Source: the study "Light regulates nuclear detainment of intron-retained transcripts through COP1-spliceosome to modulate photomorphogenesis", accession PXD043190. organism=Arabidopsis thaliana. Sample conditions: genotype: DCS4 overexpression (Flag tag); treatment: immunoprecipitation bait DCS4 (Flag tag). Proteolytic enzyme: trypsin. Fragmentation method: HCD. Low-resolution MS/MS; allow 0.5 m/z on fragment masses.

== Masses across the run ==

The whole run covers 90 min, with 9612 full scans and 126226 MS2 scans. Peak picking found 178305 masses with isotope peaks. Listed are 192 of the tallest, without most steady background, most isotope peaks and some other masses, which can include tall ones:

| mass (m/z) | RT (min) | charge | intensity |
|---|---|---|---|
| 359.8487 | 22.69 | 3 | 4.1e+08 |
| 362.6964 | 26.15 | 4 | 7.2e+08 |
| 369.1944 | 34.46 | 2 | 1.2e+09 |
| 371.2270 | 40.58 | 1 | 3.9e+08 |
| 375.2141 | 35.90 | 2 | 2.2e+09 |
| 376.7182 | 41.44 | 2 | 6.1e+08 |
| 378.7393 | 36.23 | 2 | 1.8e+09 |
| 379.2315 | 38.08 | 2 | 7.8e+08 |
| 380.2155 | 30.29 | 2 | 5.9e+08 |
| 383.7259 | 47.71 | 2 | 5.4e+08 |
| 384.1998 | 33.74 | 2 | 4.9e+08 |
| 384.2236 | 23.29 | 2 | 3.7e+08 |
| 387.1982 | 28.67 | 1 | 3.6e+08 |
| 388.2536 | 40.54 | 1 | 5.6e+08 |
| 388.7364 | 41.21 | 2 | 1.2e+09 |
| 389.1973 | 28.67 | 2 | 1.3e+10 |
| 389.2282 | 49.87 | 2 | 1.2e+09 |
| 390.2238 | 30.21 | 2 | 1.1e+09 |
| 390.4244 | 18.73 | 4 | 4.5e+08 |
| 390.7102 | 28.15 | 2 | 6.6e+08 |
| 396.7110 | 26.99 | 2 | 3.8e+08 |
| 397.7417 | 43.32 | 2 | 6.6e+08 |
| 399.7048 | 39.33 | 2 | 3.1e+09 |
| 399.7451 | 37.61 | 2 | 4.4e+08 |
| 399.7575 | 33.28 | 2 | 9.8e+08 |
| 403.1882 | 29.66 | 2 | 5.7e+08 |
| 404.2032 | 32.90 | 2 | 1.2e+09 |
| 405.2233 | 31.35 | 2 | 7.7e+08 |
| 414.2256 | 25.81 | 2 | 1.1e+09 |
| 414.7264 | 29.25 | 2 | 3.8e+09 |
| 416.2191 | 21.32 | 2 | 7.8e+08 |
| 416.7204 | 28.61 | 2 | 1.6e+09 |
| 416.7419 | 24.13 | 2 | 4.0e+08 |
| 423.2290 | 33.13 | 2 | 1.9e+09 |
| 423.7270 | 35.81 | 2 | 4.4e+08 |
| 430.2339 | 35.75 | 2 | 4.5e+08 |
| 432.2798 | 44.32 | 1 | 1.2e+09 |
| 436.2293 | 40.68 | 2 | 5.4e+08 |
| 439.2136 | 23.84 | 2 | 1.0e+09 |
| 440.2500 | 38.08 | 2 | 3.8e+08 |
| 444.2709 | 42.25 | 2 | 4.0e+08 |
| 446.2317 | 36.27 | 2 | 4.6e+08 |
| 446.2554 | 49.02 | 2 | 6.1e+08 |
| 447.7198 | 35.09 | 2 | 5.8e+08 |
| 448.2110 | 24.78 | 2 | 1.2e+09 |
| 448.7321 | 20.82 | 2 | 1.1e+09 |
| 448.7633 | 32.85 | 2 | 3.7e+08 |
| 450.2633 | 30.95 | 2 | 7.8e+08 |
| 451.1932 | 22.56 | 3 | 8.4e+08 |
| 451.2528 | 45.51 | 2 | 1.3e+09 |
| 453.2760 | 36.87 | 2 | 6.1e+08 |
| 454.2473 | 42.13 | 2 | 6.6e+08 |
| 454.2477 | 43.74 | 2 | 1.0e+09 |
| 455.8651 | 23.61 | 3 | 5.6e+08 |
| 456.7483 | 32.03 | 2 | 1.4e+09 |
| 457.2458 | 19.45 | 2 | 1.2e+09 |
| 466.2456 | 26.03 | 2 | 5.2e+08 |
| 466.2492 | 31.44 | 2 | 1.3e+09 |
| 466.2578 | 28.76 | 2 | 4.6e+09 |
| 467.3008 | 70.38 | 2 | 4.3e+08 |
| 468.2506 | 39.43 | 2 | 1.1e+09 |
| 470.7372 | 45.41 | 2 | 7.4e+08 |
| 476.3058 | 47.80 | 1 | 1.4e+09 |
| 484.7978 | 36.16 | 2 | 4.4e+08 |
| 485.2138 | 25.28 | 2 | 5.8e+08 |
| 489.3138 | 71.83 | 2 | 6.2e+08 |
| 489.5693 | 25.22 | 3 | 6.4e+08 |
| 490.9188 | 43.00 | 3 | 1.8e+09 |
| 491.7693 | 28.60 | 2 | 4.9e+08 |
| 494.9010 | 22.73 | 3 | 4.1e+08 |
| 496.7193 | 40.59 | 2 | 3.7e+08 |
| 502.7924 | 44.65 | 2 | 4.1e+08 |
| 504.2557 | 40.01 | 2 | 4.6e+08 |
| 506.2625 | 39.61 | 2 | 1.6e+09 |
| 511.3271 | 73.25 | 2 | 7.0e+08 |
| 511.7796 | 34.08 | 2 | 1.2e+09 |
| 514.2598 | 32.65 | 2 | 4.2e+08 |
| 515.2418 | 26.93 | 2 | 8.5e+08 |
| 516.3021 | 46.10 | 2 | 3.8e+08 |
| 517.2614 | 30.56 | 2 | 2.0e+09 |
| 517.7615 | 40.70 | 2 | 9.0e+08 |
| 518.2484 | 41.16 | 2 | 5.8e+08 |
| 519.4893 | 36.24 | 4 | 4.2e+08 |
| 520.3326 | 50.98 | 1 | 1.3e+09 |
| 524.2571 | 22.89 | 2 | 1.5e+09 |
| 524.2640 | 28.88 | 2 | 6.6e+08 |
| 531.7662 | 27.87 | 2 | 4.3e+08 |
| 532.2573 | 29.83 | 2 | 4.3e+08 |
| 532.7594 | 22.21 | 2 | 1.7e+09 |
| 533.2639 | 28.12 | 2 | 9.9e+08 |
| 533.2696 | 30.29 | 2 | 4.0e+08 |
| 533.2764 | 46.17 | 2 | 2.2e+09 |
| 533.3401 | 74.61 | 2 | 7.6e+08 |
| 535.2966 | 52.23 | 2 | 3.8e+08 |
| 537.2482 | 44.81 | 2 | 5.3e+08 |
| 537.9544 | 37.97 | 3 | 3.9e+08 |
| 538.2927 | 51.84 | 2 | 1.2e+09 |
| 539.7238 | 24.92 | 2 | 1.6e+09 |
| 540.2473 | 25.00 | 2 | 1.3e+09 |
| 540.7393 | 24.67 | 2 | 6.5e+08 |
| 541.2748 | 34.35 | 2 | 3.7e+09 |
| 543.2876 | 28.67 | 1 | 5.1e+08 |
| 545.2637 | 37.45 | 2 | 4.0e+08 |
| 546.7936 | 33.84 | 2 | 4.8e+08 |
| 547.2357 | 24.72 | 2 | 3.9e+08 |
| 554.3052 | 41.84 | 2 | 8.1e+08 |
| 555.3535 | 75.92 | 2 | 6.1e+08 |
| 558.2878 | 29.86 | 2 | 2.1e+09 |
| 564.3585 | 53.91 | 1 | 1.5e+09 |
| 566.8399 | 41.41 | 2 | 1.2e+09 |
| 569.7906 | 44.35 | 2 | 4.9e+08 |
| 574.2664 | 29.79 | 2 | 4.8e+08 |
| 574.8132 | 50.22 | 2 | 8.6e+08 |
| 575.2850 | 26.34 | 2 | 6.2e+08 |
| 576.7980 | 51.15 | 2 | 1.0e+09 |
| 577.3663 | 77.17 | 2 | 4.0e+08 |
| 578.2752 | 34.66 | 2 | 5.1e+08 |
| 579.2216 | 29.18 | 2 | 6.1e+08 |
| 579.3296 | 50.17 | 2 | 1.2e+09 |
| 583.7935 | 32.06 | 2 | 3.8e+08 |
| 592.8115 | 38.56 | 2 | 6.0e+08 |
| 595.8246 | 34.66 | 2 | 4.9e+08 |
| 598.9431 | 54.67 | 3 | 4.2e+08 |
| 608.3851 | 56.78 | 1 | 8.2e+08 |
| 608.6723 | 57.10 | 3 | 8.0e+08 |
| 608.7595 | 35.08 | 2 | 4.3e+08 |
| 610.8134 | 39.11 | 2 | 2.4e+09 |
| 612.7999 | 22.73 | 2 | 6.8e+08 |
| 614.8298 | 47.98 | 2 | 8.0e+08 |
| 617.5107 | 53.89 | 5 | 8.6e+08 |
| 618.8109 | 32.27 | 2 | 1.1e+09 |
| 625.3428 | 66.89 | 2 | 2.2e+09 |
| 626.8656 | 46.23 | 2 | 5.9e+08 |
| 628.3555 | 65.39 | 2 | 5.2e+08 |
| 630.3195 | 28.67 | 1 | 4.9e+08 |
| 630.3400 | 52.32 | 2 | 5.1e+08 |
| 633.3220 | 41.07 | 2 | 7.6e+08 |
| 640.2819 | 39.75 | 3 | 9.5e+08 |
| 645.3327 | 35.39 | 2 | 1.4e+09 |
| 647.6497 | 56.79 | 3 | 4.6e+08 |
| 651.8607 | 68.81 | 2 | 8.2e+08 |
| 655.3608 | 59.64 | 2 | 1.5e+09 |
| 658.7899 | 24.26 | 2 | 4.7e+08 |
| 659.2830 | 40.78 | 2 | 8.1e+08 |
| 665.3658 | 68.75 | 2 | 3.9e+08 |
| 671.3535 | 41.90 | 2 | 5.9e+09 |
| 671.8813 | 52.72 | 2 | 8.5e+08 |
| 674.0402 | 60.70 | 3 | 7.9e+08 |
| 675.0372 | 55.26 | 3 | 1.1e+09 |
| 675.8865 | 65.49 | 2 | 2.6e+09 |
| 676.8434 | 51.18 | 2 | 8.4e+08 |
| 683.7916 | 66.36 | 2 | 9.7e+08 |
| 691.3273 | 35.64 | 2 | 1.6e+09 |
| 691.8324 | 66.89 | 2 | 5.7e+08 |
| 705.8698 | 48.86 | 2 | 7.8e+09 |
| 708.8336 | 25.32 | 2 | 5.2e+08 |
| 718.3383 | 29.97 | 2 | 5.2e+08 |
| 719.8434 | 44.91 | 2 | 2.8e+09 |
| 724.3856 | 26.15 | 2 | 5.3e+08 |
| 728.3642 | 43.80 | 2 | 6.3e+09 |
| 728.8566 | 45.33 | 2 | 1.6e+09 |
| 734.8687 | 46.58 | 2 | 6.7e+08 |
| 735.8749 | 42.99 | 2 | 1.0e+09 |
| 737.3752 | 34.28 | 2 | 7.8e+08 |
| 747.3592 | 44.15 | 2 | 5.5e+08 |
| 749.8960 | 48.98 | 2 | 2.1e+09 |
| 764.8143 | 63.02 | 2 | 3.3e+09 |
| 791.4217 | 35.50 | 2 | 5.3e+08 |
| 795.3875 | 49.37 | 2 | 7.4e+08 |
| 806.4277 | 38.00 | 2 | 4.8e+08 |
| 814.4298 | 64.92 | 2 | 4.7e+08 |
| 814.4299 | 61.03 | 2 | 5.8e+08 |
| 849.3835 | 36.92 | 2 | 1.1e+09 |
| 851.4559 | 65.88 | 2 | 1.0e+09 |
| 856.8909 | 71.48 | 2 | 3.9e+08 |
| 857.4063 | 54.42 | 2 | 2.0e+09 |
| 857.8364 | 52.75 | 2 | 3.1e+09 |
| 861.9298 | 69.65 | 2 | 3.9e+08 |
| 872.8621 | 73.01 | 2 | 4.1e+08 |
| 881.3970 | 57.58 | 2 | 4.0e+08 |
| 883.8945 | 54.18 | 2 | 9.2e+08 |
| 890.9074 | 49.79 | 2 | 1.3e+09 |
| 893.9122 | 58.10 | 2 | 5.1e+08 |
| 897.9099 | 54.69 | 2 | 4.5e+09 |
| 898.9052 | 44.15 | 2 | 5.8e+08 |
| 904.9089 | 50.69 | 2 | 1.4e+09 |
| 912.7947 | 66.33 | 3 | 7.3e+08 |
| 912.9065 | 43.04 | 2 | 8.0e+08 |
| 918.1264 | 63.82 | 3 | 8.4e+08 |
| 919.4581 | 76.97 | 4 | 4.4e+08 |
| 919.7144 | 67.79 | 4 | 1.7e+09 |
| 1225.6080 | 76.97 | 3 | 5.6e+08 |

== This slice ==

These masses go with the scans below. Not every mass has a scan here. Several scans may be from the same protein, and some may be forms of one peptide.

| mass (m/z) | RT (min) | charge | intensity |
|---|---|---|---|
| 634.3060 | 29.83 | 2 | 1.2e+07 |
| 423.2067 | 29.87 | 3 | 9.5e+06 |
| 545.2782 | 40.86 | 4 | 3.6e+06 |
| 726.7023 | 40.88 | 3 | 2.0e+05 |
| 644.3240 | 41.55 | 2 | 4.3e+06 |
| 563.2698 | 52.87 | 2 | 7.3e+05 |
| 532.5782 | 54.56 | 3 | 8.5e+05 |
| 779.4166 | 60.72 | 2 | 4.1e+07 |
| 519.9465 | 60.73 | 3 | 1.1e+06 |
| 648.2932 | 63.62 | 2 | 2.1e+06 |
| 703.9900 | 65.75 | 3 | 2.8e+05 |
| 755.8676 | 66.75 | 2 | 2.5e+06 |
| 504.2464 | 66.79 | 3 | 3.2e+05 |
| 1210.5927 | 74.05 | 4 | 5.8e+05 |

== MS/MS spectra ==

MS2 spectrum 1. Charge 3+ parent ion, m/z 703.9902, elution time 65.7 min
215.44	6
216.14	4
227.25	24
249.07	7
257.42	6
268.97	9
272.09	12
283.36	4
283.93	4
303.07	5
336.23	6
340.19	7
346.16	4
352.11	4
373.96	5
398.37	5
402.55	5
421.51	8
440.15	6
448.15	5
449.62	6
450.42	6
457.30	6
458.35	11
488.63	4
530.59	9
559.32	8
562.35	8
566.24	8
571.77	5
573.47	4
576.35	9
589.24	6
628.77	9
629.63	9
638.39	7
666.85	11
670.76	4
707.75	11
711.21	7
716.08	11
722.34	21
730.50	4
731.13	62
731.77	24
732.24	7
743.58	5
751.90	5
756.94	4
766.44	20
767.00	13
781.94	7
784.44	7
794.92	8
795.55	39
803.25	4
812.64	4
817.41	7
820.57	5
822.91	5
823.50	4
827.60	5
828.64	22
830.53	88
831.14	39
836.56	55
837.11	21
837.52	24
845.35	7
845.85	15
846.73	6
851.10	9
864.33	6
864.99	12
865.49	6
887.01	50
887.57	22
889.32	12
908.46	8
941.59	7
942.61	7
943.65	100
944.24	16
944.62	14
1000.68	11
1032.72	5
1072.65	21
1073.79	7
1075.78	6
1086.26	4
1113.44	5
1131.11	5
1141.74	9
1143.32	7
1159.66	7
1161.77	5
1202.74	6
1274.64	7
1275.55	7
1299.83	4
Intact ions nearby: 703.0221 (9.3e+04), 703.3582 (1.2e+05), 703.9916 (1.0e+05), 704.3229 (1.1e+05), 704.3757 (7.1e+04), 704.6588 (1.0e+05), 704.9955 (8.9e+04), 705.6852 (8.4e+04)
What it could be: {"[-17.0265]-QHSLLHEIMSDEGAGTMITG": "99%"}
From: Acetylglutamate kinase, chloroplastic (NAGK, Q9SCL7)
Peak annotations:
m/z 336.23: b3+
m/z 421.51: y4+
m/z 530.59: b15+++
m/z 562.35: b5+
m/z 731.13: b13++
m/z 766.44: b14++
m/z 828.64: b7+
m/z 831.14: y16++
m/z 836.56: y9+
m/z 845.85: b16++
m/z 941.59: b8+
m/z 1072.65: b9+
m/z 1073.79: b9+ M+1
m/z 1141.74: b10-H2O+
m/z 1159.66: b10+
m/z 1274.64: b11+

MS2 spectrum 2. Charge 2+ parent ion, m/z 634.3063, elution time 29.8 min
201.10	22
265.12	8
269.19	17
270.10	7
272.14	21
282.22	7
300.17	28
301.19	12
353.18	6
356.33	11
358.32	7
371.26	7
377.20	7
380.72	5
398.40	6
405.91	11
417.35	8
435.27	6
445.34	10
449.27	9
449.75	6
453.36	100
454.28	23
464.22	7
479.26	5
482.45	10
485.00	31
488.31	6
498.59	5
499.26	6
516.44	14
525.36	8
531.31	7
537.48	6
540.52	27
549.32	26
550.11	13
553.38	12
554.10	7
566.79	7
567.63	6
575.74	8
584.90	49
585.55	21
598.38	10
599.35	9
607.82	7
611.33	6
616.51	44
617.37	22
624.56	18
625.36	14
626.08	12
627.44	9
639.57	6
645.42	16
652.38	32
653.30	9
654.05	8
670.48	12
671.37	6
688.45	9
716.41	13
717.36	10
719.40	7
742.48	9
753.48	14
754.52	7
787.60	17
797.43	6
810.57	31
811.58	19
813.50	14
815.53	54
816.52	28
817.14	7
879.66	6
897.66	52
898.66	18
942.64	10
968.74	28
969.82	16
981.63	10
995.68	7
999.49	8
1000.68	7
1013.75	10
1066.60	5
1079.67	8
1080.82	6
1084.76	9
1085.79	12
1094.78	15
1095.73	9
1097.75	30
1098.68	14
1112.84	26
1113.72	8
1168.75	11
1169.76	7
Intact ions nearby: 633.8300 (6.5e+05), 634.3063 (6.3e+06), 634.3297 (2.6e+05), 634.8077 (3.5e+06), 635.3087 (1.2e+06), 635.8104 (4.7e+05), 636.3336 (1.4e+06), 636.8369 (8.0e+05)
What it could be: {"VAEASGHYPSLH": "99%"}
From: Probable pterin-4-alpha-carbinolamine dehydratase, chloroplastic (ATP1, Q9LU63)
Peak annotations:
m/z 269.19: y2+
m/z 282.22: b3-H2O+
m/z 300.17: b3+
m/z 356.33: y3+
m/z 371.26: b4+
m/z 405.91: y7++
m/z 453.36: y4+
m/z 454.28: y4+ M+1
m/z 485.00: y9++
m/z 584.90: y11++
m/z 598.38: y5-H2O+
m/z 616.51: y5+
m/z 617.37: y5+ M+1
m/z 652.38: b7+
m/z 653.30: b7+ M+1
m/z 753.48: y6+
m/z 754.52: y6+ M+1
m/z 797.43: b8-H2O+
m/z 810.57: y7+
m/z 811.58: y7+ M+1
m/z 815.53: b8+
m/z 816.52: b8+ M+1
m/z 879.66: y8-H2O+
m/z 897.66: y8+
m/z 898.66: y8+ M+1
m/z 968.74: y9+
m/z 969.82: y9+ M+1
m/z 981.63: b10-H2O+
m/z 999.49: b10+
m/z 1079.67: y10-H2O+
m/z 1080.82: y10-H2O+ M+1
m/z 1094.78: b11-H2O+
m/z 1095.73: b11-H2O+ M+1
m/z 1097.75: y10+
m/z 1098.68: y10+ M+1
m/z 1112.84: b11+
m/z 1113.72: b11+ M+1
m/z 1168.75: y11+
m/z 1169.76: y11+ M+1

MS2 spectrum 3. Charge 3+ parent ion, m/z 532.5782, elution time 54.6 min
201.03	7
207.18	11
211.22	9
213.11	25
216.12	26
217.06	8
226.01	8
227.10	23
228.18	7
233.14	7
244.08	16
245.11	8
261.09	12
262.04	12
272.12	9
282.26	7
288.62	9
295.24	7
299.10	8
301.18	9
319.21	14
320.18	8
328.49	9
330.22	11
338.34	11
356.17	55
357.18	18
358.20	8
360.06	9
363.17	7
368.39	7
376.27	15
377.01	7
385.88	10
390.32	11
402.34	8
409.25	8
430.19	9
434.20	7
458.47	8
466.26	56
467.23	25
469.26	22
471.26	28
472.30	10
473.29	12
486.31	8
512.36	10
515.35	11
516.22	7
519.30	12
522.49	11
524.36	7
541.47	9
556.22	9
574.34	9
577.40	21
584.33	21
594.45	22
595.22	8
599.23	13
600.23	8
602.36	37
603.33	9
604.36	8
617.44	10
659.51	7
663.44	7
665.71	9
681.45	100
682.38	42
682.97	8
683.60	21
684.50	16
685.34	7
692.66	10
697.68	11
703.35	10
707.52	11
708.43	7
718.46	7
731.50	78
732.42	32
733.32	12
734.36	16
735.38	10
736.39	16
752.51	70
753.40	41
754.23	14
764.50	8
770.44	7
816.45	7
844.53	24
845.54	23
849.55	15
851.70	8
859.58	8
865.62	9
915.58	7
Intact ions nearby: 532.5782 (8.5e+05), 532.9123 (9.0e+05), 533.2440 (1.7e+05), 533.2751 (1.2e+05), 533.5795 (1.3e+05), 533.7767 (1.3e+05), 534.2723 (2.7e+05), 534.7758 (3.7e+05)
What it could be: {"DPYPEEIASQFGDK": "99%"}
From: Probable pterin-4-alpha-carbinolamine dehydratase, chloroplastic (ATP1, Q9LU63)
Peak annotations:
m/z 319.21: y3+
m/z 376.27: b3+
m/z 377.01: y7++
m/z 458.47: b8++
m/z 466.26: y4+
m/z 473.29: b4+
m/z 574.34: a5+
m/z 577.40: y5-NH3+
m/z 584.33: b5-H2O+
m/z 594.45: y5+
m/z 602.36: b5+
m/z 603.33: b5+ M+1
m/z 663.44: y6-H2O+
m/z 681.45: y6+
m/z 682.38: y6+ M+1
m/z 692.66: y12++
m/z 731.50: b6+
m/z 732.42: b6+ M+1
m/z 752.51: y7+
m/z 753.40: y7+ M+1
m/z 844.53: b7+
m/z 865.62: y8+
m/z 915.58: b8+

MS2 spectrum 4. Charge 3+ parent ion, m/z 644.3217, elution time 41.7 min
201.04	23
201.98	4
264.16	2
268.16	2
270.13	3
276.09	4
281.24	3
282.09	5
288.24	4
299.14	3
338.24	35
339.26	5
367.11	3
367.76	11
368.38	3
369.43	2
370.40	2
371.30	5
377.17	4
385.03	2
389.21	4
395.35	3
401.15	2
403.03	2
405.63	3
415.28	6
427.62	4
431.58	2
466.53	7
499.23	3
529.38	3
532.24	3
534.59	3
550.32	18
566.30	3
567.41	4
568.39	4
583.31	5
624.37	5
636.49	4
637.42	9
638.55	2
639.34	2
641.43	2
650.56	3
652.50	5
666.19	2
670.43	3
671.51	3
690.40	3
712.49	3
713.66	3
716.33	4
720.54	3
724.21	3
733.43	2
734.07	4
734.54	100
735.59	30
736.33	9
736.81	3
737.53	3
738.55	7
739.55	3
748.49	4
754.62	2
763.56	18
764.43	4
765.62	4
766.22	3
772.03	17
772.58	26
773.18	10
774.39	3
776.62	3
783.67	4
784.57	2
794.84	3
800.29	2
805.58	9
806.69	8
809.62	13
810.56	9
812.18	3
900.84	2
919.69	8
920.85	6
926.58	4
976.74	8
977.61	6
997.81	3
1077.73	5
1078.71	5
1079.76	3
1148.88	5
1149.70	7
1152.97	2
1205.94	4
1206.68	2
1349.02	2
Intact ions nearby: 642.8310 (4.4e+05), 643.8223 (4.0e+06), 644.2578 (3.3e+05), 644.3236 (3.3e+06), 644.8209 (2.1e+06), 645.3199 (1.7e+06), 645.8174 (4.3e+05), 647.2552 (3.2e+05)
What it could be: {"TVSTPPSIATGNAPSPDYR": "99%"}
From: Acetylglutamate kinase, chloroplastic (NAGK, Q9SCL7)
Peak annotations:
m/z 201.04: b2+
m/z 288.24: b3+
m/z 338.24: y2+
m/z 367.76: y6++
m/z 550.32: y4+
m/z 637.42: y5+
m/z 638.55: y5+ M+1
m/z 670.43: b7+
m/z 734.54: y6+
m/z 735.59: y6+ M+1
m/z 772.03: y15++
m/z 783.67: b8+
m/z 784.57: b8+ M+1
m/z 805.58: y7+
m/z 919.69: y8+
m/z 920.85: y8+ M+1
m/z 976.74: y9+
m/z 977.61: y9+ M+1
m/z 1077.73: y10+

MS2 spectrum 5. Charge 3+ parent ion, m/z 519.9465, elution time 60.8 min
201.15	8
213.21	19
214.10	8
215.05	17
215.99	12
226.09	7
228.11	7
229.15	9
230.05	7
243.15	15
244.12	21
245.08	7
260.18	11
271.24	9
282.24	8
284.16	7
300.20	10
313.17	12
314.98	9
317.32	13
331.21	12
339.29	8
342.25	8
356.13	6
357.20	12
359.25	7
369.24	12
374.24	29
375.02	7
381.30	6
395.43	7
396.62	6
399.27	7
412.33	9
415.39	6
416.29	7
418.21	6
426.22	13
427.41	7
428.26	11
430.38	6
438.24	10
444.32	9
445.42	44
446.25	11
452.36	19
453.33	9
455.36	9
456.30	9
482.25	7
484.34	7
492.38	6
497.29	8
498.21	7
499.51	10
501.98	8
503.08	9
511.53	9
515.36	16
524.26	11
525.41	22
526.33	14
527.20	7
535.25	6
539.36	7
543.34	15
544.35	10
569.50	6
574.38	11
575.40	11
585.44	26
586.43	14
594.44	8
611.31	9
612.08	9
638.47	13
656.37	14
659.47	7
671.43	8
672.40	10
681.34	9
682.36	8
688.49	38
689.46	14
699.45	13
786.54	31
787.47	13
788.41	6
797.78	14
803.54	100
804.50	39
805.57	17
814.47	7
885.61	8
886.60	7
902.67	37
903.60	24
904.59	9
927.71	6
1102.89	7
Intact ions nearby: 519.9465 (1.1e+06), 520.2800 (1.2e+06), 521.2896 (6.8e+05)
What it could be: {"VLGWSIVDNEAGGLK": "99%"}
From: Probable pterin-4-alpha-carbinolamine dehydratase, chloroplastic (ATP1, Q9LU63)
Peak annotations:
m/z 213.21: b2+
m/z 260.18: y2+
m/z 317.32: y3+
m/z 374.24: y4+
m/z 438.24: b4-H2O+
m/z 445.42: y5+
m/z 446.25: y5+ M+1
m/z 456.30: b4+
m/z 525.41: b5-H2O+
m/z 543.34: b5+
m/z 574.38: y6+
m/z 638.47: b6-H2O+
m/z 656.37: b6+
m/z 688.49: y7+
m/z 689.46: y7+ M+1
m/z 803.54: y8+
m/z 804.50: y8+ M+1
m/z 902.67: y9+
m/z 903.60: y9+ M+1

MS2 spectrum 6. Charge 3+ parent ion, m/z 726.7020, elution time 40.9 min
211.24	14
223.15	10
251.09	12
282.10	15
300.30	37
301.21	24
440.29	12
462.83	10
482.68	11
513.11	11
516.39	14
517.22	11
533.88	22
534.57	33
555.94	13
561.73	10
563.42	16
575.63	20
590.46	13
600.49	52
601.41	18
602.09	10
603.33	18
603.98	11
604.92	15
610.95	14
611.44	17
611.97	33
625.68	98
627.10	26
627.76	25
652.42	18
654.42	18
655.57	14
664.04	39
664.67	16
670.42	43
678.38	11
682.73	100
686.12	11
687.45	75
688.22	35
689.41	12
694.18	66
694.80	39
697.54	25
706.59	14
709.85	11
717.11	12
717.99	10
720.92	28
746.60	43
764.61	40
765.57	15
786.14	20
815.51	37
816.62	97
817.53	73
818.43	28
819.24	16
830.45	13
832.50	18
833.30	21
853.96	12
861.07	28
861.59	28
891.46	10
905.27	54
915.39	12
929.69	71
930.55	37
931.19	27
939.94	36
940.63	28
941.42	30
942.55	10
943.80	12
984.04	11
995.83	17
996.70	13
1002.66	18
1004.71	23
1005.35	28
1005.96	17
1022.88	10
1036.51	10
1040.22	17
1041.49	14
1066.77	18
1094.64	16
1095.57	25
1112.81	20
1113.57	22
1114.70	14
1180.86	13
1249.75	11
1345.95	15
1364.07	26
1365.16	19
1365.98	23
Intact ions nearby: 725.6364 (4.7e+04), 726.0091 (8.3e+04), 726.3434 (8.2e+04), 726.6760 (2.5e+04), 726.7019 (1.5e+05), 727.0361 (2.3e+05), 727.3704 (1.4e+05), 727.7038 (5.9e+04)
Compared with scan 2, the neutral mass is about 910.49 Da heavier. The peaks in common include scan 2's b3+, b7+ and b8+. Moved by the same mass, divided by the ion's charge: scan 2's y7++ to 861.07 (y15++ here), y9++ to 939.94 (y17++ here), y11++ to 1040.22 (y19++ here).
What it could be: {"VAEASGHYPSLHLESPTQVR": "99%"}
From: Probable pterin-4-alpha-carbinolamine dehydratase, chloroplastic (ATP1, Q9LU63)
Peak annotations:
m/z 300.30: b3+
m/z 440.29: b5-H2O+
m/z 533.88: y9++
m/z 590.46: y10++
m/z 600.49: y5+
m/z 601.41: y5+ M+1
m/z 625.68: b12++
m/z 652.42: b7+
m/z 670.42: y18+++
m/z 682.73: y12++
m/z 687.45: y6+
m/z 694.18: y19+++
m/z 720.92: parent-H2O+++
m/z 746.60: b14++
m/z 815.51: b8+
m/z 816.62: y7+
m/z 832.50: y14++
m/z 861.07: y15++
m/z 929.69: y8+
m/z 930.55: y8+ M+1
m/z 939.94: y17++
m/z 1002.66: b19++
m/z 1004.71: y18++
m/z 1040.22: y19++
m/z 1066.77: y9+
m/z 1094.64: b11-H2O+
m/z 1249.75: b12+

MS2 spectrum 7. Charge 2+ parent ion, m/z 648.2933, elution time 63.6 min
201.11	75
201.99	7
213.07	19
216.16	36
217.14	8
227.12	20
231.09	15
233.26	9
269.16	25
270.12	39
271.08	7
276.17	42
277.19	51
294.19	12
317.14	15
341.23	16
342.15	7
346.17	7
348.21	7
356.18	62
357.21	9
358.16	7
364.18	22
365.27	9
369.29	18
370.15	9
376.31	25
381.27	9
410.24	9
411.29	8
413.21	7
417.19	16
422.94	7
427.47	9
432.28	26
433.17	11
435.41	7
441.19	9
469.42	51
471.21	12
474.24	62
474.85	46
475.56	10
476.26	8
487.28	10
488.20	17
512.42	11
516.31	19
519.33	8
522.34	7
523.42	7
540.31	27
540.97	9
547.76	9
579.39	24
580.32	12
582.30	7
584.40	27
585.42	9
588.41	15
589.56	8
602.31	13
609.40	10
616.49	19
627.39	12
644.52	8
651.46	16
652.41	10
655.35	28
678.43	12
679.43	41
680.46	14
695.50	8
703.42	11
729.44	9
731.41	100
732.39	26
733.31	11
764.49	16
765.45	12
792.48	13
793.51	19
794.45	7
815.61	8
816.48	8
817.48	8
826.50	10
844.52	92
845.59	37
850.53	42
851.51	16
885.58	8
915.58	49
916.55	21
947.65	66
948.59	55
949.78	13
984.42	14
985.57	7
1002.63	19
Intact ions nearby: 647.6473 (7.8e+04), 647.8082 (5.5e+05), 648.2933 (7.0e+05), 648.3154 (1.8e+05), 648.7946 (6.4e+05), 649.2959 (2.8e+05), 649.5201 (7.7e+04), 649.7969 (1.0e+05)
Compared with scan 3, this peptide measures about 300.14 Da lighter. The peaks in common include scan 3's b3+, b5+, b6+, b7+ and b8+. Shifted by that mass: scan 3's y5+ to 294.19 (y2+ here), y6+ to 381.27 (y3+ here).
What it could be: {"DPYPEEIASQF": "99%"}
From: Probable pterin-4-alpha-carbinolamine dehydratase, chloroplastic (ATP1, Q9LU63)
Peak annotations:
m/z 213.07: b2+
m/z 276.17: y2-H2O+
m/z 294.19: y2+
m/z 348.21: a3+
m/z 376.31: b3+
m/z 381.27: y3+
m/z 435.41: y4-NH3+
m/z 584.40: b5-H2O+
m/z 585.42: b5-H2O+ M+1
m/z 602.31: b5+
m/z 731.41: b6+
m/z 732.39: b6+ M+1
m/z 826.50: b7-H2O+
m/z 844.52: b7+
m/z 845.59: b7+ M+1
m/z 915.58: b8+
m/z 916.55: b8+ M+1
m/z 1002.63: b9+

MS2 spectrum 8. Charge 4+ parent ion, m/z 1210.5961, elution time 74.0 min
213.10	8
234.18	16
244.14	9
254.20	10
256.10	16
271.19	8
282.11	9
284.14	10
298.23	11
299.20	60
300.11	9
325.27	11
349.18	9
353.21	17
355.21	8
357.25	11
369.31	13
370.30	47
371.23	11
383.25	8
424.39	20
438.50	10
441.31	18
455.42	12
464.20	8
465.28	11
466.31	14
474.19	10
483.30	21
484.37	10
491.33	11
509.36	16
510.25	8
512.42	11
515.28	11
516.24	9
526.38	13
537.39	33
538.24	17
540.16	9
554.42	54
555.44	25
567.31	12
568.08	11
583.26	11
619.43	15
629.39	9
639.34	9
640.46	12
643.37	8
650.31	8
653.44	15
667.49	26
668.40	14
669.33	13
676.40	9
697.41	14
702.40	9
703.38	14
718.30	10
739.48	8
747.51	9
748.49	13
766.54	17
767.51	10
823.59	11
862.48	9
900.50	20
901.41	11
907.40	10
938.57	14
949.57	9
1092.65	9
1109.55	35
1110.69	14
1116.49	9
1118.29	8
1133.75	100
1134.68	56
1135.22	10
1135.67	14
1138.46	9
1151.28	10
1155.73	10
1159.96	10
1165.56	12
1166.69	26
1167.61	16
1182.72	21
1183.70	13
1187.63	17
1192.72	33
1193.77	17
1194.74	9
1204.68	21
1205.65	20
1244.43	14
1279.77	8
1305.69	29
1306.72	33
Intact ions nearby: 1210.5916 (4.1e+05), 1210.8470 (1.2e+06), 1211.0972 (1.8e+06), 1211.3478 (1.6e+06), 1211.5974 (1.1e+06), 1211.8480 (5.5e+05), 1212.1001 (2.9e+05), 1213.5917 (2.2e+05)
What it could be: not identified

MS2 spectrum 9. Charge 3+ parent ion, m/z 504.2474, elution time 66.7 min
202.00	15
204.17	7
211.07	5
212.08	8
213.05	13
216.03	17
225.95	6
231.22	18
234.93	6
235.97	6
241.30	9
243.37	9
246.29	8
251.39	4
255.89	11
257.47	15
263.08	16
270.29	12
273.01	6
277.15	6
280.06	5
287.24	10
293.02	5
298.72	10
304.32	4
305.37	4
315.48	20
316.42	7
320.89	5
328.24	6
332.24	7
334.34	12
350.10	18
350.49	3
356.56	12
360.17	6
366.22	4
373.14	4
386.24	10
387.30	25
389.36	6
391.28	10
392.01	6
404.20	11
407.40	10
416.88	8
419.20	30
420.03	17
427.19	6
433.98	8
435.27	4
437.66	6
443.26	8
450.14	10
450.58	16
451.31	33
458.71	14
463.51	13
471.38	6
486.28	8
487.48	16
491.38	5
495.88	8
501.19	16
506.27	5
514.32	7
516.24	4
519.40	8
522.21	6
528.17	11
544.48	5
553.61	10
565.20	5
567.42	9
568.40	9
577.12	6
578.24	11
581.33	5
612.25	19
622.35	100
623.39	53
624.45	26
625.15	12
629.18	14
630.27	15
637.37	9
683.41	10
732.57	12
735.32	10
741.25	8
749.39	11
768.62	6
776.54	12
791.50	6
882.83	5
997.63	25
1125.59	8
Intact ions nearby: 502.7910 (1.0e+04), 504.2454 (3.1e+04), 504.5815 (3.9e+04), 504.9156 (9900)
What it could be: {"SNLAQDFLGDFGAR": "99%"}
From: Probable pterin-4-alpha-carbinolamine dehydratase, chloroplastic (ATP1, Q9LU63)
Peak annotations:
m/z 202.00: b2+
m/z 246.29: y2+
m/z 287.24: a3+
m/z 386.24: b4+
m/z 450.14: y4+
m/z 514.32: b5+
m/z 622.35: y6+
m/z 623.39: y6+ M+1
m/z 735.32: y7+
m/z 776.54: b7+
m/z 997.63: y9+
m/z 1125.59: y10+

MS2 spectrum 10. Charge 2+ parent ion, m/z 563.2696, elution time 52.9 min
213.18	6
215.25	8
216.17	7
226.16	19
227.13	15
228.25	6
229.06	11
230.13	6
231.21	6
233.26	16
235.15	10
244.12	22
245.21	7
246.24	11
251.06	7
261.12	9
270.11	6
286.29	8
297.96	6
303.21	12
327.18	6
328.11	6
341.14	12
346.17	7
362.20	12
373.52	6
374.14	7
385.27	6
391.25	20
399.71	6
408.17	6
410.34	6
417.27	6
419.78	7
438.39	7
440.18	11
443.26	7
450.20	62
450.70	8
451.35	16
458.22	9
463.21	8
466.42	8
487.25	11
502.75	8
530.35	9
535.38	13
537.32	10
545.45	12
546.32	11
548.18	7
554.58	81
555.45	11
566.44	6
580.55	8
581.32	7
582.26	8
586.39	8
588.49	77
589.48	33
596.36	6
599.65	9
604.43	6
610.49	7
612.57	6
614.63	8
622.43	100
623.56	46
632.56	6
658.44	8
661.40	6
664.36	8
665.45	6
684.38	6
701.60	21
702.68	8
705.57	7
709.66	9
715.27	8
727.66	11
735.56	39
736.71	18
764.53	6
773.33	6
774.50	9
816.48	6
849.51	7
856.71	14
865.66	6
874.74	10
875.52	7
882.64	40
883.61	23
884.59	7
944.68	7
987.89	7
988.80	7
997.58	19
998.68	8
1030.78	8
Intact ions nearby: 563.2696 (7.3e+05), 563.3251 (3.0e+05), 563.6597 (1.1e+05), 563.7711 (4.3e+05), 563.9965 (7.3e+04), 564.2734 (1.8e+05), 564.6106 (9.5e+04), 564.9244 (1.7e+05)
Relative to scan 9, this peptide measures about 385.20 Da lighter. Recurring here: scan 9's y2+, y4+, y6+, y7+ and y9+. Shifted by that mass: that scan's b7+ to 391.25 (b3+ here).
What it could be: {"QDFLGDFGAR": "99%"}
From: Probable pterin-4-alpha-carbinolamine dehydratase, chloroplastic (ATP1, Q9LU63)
Peak annotations:
m/z 226.16: b2-H2O+
m/z 244.12: b2+
m/z 246.24: y2+
m/z 286.29: y3-NH3+
m/z 303.21: y3+
m/z 374.14: b3-NH3+
m/z 391.25: b3+
m/z 450.20: y4+
m/z 487.25: b4-NH3+
m/z 554.58: parent-H2O++
m/z 604.43: y6-H2O+
m/z 622.43: y6+
m/z 623.56: y6+ M+1
m/z 658.44: b6-H2O+
m/z 735.56: y7+
m/z 736.71: y7+ M+1
m/z 882.64: y8+
m/z 883.61: y8+ M+1
m/z 997.58: y9+
m/z 998.68: y9+ M+1

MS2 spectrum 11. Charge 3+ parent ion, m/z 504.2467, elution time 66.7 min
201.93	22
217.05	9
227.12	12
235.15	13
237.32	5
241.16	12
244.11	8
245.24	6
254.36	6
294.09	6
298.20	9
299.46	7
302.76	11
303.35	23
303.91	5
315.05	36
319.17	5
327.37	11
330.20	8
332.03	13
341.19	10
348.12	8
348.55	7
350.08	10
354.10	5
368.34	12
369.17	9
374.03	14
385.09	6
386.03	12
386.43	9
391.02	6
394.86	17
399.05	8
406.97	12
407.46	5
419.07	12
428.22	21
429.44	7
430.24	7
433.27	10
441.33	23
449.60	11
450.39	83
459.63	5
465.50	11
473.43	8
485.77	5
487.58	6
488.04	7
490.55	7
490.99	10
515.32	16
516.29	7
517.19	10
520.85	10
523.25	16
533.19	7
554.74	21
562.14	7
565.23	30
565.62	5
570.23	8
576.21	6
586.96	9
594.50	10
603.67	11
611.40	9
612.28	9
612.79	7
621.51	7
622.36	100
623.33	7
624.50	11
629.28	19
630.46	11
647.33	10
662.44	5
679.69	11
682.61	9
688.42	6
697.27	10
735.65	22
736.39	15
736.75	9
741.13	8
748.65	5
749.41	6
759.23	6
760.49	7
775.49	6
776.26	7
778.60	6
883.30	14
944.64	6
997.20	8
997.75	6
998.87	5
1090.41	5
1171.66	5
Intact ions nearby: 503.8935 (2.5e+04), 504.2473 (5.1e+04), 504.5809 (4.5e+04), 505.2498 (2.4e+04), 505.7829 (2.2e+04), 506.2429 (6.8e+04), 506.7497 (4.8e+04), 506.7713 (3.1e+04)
The same precursor as scan 9 and at about the same time. Shared peaks include that scan's b2+, b4+, b7+, y4+ and y6+.
What it could be: {"SNLAQDFLGDFGAR": "99%"}
From: Probable pterin-4-alpha-carbinolamine dehydratase, chloroplastic (ATP1, Q9LU63)
Peak annotations:
m/z 201.93: b2+
m/z 298.20: b3-NH3+
m/z 303.35: y3+
m/z 315.05: b3+
m/z 368.34: y7++
m/z 386.03: b4+
m/z 450.39: y4+
m/z 565.23: y5+
m/z 622.36: y6+
m/z 623.33: y6+ M+1
m/z 624.50: b12-H2O++
m/z 629.28: b6+
m/z 776.26: b7+

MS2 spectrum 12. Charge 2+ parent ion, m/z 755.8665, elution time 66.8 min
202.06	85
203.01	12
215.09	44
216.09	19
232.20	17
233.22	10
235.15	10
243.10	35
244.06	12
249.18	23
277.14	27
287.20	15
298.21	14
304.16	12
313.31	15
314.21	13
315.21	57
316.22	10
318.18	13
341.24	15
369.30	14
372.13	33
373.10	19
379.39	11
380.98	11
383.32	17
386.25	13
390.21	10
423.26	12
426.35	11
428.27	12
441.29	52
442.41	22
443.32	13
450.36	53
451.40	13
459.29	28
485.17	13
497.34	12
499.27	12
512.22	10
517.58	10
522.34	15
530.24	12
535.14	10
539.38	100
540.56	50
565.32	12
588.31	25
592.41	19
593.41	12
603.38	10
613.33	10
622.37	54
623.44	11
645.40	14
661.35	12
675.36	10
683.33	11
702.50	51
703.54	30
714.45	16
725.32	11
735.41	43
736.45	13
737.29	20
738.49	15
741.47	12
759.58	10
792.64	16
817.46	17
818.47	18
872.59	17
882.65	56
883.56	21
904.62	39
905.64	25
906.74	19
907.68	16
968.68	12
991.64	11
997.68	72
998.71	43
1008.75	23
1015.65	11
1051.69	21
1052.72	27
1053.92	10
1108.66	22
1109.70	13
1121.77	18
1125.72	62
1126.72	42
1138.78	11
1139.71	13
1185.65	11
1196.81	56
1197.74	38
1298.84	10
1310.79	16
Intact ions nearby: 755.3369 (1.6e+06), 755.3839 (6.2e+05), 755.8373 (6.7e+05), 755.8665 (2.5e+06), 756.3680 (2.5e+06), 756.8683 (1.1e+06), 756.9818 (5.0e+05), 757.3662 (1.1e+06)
Same neutral mass as scan 11, at another charge and at about the same time. Recurring here: that scan's b2+, b3+, b4+, y4+, y5+ and y6+.
What it could be: {"SNLAQDFLGDFGAR": "99%"}
From: Probable pterin-4-alpha-carbinolamine dehydratase, chloroplastic (ATP1, Q9LU63)
Peak annotations:
m/z 202.06: b2+
m/z 287.20: a3+
m/z 298.21: b3-NH3+
m/z 315.21: b3+
m/z 369.30: b4-NH3+
m/z 386.25: b4+
m/z 450.36: y4+
m/z 451.40: y4+ M+1
m/z 497.34: b5-NH3+
m/z 565.32: y5+
m/z 622.37: y6+
m/z 623.44: y6+ M+1
m/z 735.41: y7+
m/z 736.45: y7+ M+1
m/z 872.59: b8-NH3+
m/z 882.65: y8+
m/z 883.56: y8+ M+1
m/z 997.68: y9+
m/z 998.71: y9+ M+1
m/z 1125.72: y10+
m/z 1126.72: y10+ M+1
m/z 1196.81: y11+
m/z 1197.74: y11+ M+1

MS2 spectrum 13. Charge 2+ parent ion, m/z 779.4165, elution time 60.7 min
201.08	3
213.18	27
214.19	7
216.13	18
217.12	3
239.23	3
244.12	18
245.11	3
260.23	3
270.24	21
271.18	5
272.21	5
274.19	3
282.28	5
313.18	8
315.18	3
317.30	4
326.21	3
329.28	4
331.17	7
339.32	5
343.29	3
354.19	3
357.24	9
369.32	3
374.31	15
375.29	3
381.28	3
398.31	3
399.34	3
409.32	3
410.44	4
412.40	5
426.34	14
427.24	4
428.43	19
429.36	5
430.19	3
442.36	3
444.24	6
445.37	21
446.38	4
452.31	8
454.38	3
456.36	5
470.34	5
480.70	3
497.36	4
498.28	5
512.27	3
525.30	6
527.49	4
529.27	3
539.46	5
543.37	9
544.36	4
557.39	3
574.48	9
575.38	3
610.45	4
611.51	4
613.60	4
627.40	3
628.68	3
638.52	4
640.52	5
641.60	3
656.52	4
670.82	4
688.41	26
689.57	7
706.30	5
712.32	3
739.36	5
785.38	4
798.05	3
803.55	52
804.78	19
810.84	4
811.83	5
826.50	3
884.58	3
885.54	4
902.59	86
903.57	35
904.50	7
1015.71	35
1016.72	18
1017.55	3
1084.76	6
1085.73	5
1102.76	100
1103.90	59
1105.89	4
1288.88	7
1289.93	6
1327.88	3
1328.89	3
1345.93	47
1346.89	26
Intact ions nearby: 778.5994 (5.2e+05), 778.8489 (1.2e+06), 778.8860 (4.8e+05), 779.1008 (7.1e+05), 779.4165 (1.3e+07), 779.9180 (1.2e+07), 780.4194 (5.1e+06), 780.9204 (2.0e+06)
Same neutral mass as scan 5, in a different charge state and at about the same time. Recurring here: scan 5's y2+, y3+, y4+, y5+, y6+, y7+, y8+ and y9+.
What it could be: {"VLGWSIVDNEAGGLK": "99%"}
From: Probable pterin-4-alpha-carbinolamine dehydratase, chloroplastic (ATP1, Q9LU63)
Peak annotations:
m/z 213.18: b2+
m/z 260.23: y2+
m/z 270.24: b3+
m/z 317.30: y3+
m/z 357.24: y4-NH3+
m/z 374.31: y4+
m/z 375.29: y4+ M+1
m/z 428.43: a4+ or y5-NH3+
m/z 445.37: y5+
m/z 446.38: y5+ M+1
m/z 456.36: b4+
m/z 543.37: b5+
m/z 544.36: b5+ M+1
m/z 557.39: y6-NH3+
m/z 574.48: y6+
m/z 575.38: y6+ M+1
m/z 638.52: b6-H2O+
m/z 656.52: b6+
m/z 688.41: y7+
m/z 689.57: y7+ M+1
m/z 803.55: y8+
m/z 884.58: y9-H2O+
m/z 885.54: y9-NH3+
m/z 902.59: y9+
m/z 903.57: y9+ M+1
m/z 1015.71: y10+
m/z 1016.72: y10+ M+1
m/z 1084.76: y11-H2O+
m/z 1102.76: y11+
m/z 1103.90: y11+ M+1
m/z 1288.88: y12+
m/z 1289.93: y12+ M+1
m/z 1327.88: y13-H2O+
m/z 1345.93: y13+
m/z 1346.89: y13+ M+1

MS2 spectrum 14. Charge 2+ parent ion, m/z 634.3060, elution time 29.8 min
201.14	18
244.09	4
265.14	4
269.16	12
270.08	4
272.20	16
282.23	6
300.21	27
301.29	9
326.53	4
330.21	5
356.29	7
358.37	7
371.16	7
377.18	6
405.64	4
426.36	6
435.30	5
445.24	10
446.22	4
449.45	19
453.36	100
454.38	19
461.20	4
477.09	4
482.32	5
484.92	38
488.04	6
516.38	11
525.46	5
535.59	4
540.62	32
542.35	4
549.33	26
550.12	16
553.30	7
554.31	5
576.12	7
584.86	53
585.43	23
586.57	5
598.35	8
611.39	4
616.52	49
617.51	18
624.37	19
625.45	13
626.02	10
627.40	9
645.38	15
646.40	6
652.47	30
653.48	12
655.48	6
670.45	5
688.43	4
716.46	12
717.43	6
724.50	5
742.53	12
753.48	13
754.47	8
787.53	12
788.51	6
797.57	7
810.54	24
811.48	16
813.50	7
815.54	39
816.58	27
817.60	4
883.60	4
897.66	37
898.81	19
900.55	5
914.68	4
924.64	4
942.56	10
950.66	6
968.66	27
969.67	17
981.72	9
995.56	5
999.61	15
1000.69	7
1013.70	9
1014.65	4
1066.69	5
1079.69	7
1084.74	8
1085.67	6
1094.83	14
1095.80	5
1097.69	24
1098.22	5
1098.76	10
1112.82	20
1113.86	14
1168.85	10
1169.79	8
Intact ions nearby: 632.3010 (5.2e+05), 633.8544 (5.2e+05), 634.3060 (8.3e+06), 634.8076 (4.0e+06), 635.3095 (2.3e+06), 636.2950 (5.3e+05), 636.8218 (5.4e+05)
The same precursor as scan 2 and at about the same time. Recurring here: scan 2's y5+, y6+, y7+, y8+, y9+, y9++, y10+ and y11++.
What it could be: {"VAEASGHYPSLH": "99%"}
From: Probable pterin-4-alpha-carbinolamine dehydratase, chloroplastic (ATP1, Q9LU63)
Peak annotations:
m/z 282.23: b3-H2O+
m/z 300.21: b3+
m/z 356.29: y3+
m/z 449.45: y8++
m/z 453.36: y4+
m/z 454.38: y4+ M+1
m/z 484.92: y9++
m/z 540.62: y10-H2O++
m/z 549.33: y10++
m/z 584.86: y11++
m/z 616.52: y5+
m/z 617.51: y5+ M+1
m/z 652.47: b7+
m/z 653.48: b7+ M+1
m/z 753.48: y6+
m/z 754.47: y6+ M+1
m/z 787.53: a8+
m/z 797.57: b8-H2O+
m/z 810.54: y7+
m/z 811.48: y7+ M+1
m/z 815.54: b8+
m/z 897.66: y8+
m/z 898.81: y8+ M+1
m/z 950.66: y9-H2O+
m/z 968.66: y9+
m/z 969.67: y9+ M+1
m/z 999.61: b10+
m/z 1000.69: b10+ M+1
m/z 1079.69: y10-H2O+
m/z 1084.74: a11+
m/z 1097.69: y10+
m/z 1112.82: b11+
m/z 1113.86: b11+ M+1

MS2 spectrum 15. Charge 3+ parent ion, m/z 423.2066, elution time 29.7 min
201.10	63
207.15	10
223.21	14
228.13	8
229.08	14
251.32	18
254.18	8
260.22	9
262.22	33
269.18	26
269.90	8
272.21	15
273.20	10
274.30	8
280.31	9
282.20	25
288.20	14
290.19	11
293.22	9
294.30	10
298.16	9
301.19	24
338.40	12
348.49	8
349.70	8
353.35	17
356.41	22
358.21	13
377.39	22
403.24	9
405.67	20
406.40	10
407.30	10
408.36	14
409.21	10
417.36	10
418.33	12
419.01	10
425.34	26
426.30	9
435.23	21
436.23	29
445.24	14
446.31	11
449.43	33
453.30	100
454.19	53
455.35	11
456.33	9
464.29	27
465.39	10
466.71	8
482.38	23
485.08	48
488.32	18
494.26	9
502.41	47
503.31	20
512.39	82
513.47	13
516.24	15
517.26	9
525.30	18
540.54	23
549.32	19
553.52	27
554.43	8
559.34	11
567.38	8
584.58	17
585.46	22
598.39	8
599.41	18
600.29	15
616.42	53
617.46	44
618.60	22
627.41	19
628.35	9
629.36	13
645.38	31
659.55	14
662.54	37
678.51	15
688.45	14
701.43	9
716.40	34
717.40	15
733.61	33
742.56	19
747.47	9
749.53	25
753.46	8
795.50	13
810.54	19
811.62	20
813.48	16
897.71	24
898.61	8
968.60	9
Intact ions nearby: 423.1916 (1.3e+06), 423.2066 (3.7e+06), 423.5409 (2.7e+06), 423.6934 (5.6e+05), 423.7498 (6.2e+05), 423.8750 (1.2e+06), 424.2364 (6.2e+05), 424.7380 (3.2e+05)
Same neutral mass as scan 2, at another charge and at about the same time. Shared peaks include scan 2's y2+, y3+, y4+, y5+, y6+, y7+, y9+ and y9++.
What it could be: {"VAEASGHYPSLH": "99%"}
From: Probable pterin-4-alpha-carbinolamine dehydratase, chloroplastic (ATP1, Q9LU63)
Peak annotations:
m/z 269.18: y2+
m/z 272.21: a3+
m/z 356.41: y3+
m/z 377.39: y6++
m/z 408.36: b8++
m/z 449.43: y8++
m/z 453.30: y4+
m/z 485.08: y9++
m/z 549.32: y10++
m/z 616.42: y5+
m/z 753.46: y6+
m/z 810.54: y7+
m/z 968.60: y9+

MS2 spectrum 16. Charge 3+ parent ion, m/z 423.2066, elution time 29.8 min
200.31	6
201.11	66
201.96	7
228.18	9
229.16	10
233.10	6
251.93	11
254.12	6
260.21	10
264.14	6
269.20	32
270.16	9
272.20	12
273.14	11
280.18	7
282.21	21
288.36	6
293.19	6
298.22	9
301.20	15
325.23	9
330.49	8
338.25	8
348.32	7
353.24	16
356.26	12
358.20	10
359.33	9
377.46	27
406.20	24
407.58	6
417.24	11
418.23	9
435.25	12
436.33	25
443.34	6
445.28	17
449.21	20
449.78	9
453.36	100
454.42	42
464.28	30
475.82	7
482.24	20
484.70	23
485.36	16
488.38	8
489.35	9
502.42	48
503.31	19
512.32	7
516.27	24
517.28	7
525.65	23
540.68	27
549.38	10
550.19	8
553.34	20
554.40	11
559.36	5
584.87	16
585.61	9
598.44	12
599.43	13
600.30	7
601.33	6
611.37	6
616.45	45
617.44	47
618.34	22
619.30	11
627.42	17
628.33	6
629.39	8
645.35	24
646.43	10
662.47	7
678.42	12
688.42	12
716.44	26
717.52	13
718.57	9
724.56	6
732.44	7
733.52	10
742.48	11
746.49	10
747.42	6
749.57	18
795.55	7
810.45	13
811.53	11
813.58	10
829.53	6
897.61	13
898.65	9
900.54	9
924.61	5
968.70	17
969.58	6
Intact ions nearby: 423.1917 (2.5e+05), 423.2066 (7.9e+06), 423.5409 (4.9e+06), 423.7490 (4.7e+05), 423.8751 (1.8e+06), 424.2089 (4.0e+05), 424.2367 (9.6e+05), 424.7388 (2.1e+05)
Same precursor as scan 15 and at about the same time. Shared peaks include scan 15's y2+, y3+, y4+, y5+, y6++, y7+, y9+ and y10++.
What it could be: {"VAEASGHYPSLH": "99%"}
From: Probable pterin-4-alpha-carbinolamine dehydratase, chloroplastic (ATP1, Q9LU63)
Peak annotations:
m/z 269.20: y2+
m/z 272.20: a3+
m/z 282.21: b3-H2O+
m/z 338.25: y3-H2O+
m/z 353.24: b4-H2O+
m/z 356.26: y3+
m/z 377.46: y6++
m/z 453.36: y4+
m/z 454.42: y4+ M+1
m/z 549.38: y10++
m/z 584.87: y11++
m/z 598.44: y5-H2O+
m/z 616.45: y5+
m/z 810.45: y7+
m/z 897.61: y8+
m/z 898.65: y8+ M+1
m/z 968.70: y9+
m/z 969.58: y9+ M+1

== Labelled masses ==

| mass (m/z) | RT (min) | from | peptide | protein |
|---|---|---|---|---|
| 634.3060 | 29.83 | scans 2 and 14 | VAEASGHYPSLH | ATP1 |
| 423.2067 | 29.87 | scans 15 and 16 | VAEASGHYPSLH | ATP1 |
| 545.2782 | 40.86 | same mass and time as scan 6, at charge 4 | VAEASGHYPSLHLESPTQVR | ATP1 |
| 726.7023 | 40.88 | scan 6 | VAEASGHYPSLHLESPTQVR | ATP1 |
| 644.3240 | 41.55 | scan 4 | TVSTPPSIATGNAPSPDYR | NAGK |
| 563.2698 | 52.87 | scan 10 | QDFLGDFGAR | ATP1 |
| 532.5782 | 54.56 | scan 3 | DPYPEEIASQFGDK | ATP1 |
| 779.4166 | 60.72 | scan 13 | VLGWSIVDNEAGGLK | ATP1 |
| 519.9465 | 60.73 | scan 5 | VLGWSIVDNEAGGLK | ATP1 |
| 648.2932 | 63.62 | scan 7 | DPYPEEIASQF | ATP1 |
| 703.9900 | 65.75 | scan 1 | [-17.0265]-QHSLLHEIMSDEGAGTMITG | NAGK |
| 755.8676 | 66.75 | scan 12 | SNLAQDFLGDFGAR | ATP1 |
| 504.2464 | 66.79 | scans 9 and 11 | SNLAQDFLGDFGAR | ATP1 |
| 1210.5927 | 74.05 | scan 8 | unknown | - |

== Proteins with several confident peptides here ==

- Scans 1 and 4: 2 peptides of Acetylglutamate kinase, chloroplastic (NAGK, Q9SCL7). These scans cover residues 51-69 and 328-347 of its 347 residues.
- Scans 2, 3, 5, 6, 7, 9, 10, 11, 12, 13, 14, 15 and 16: 7 peptides of Probable pterin-4-alpha-carbinolamine dehydratase, chloroplastic (ATP1, Q9LU63). These scans cover residues 51-78, 126-140 and 163-182 of its 220 residues.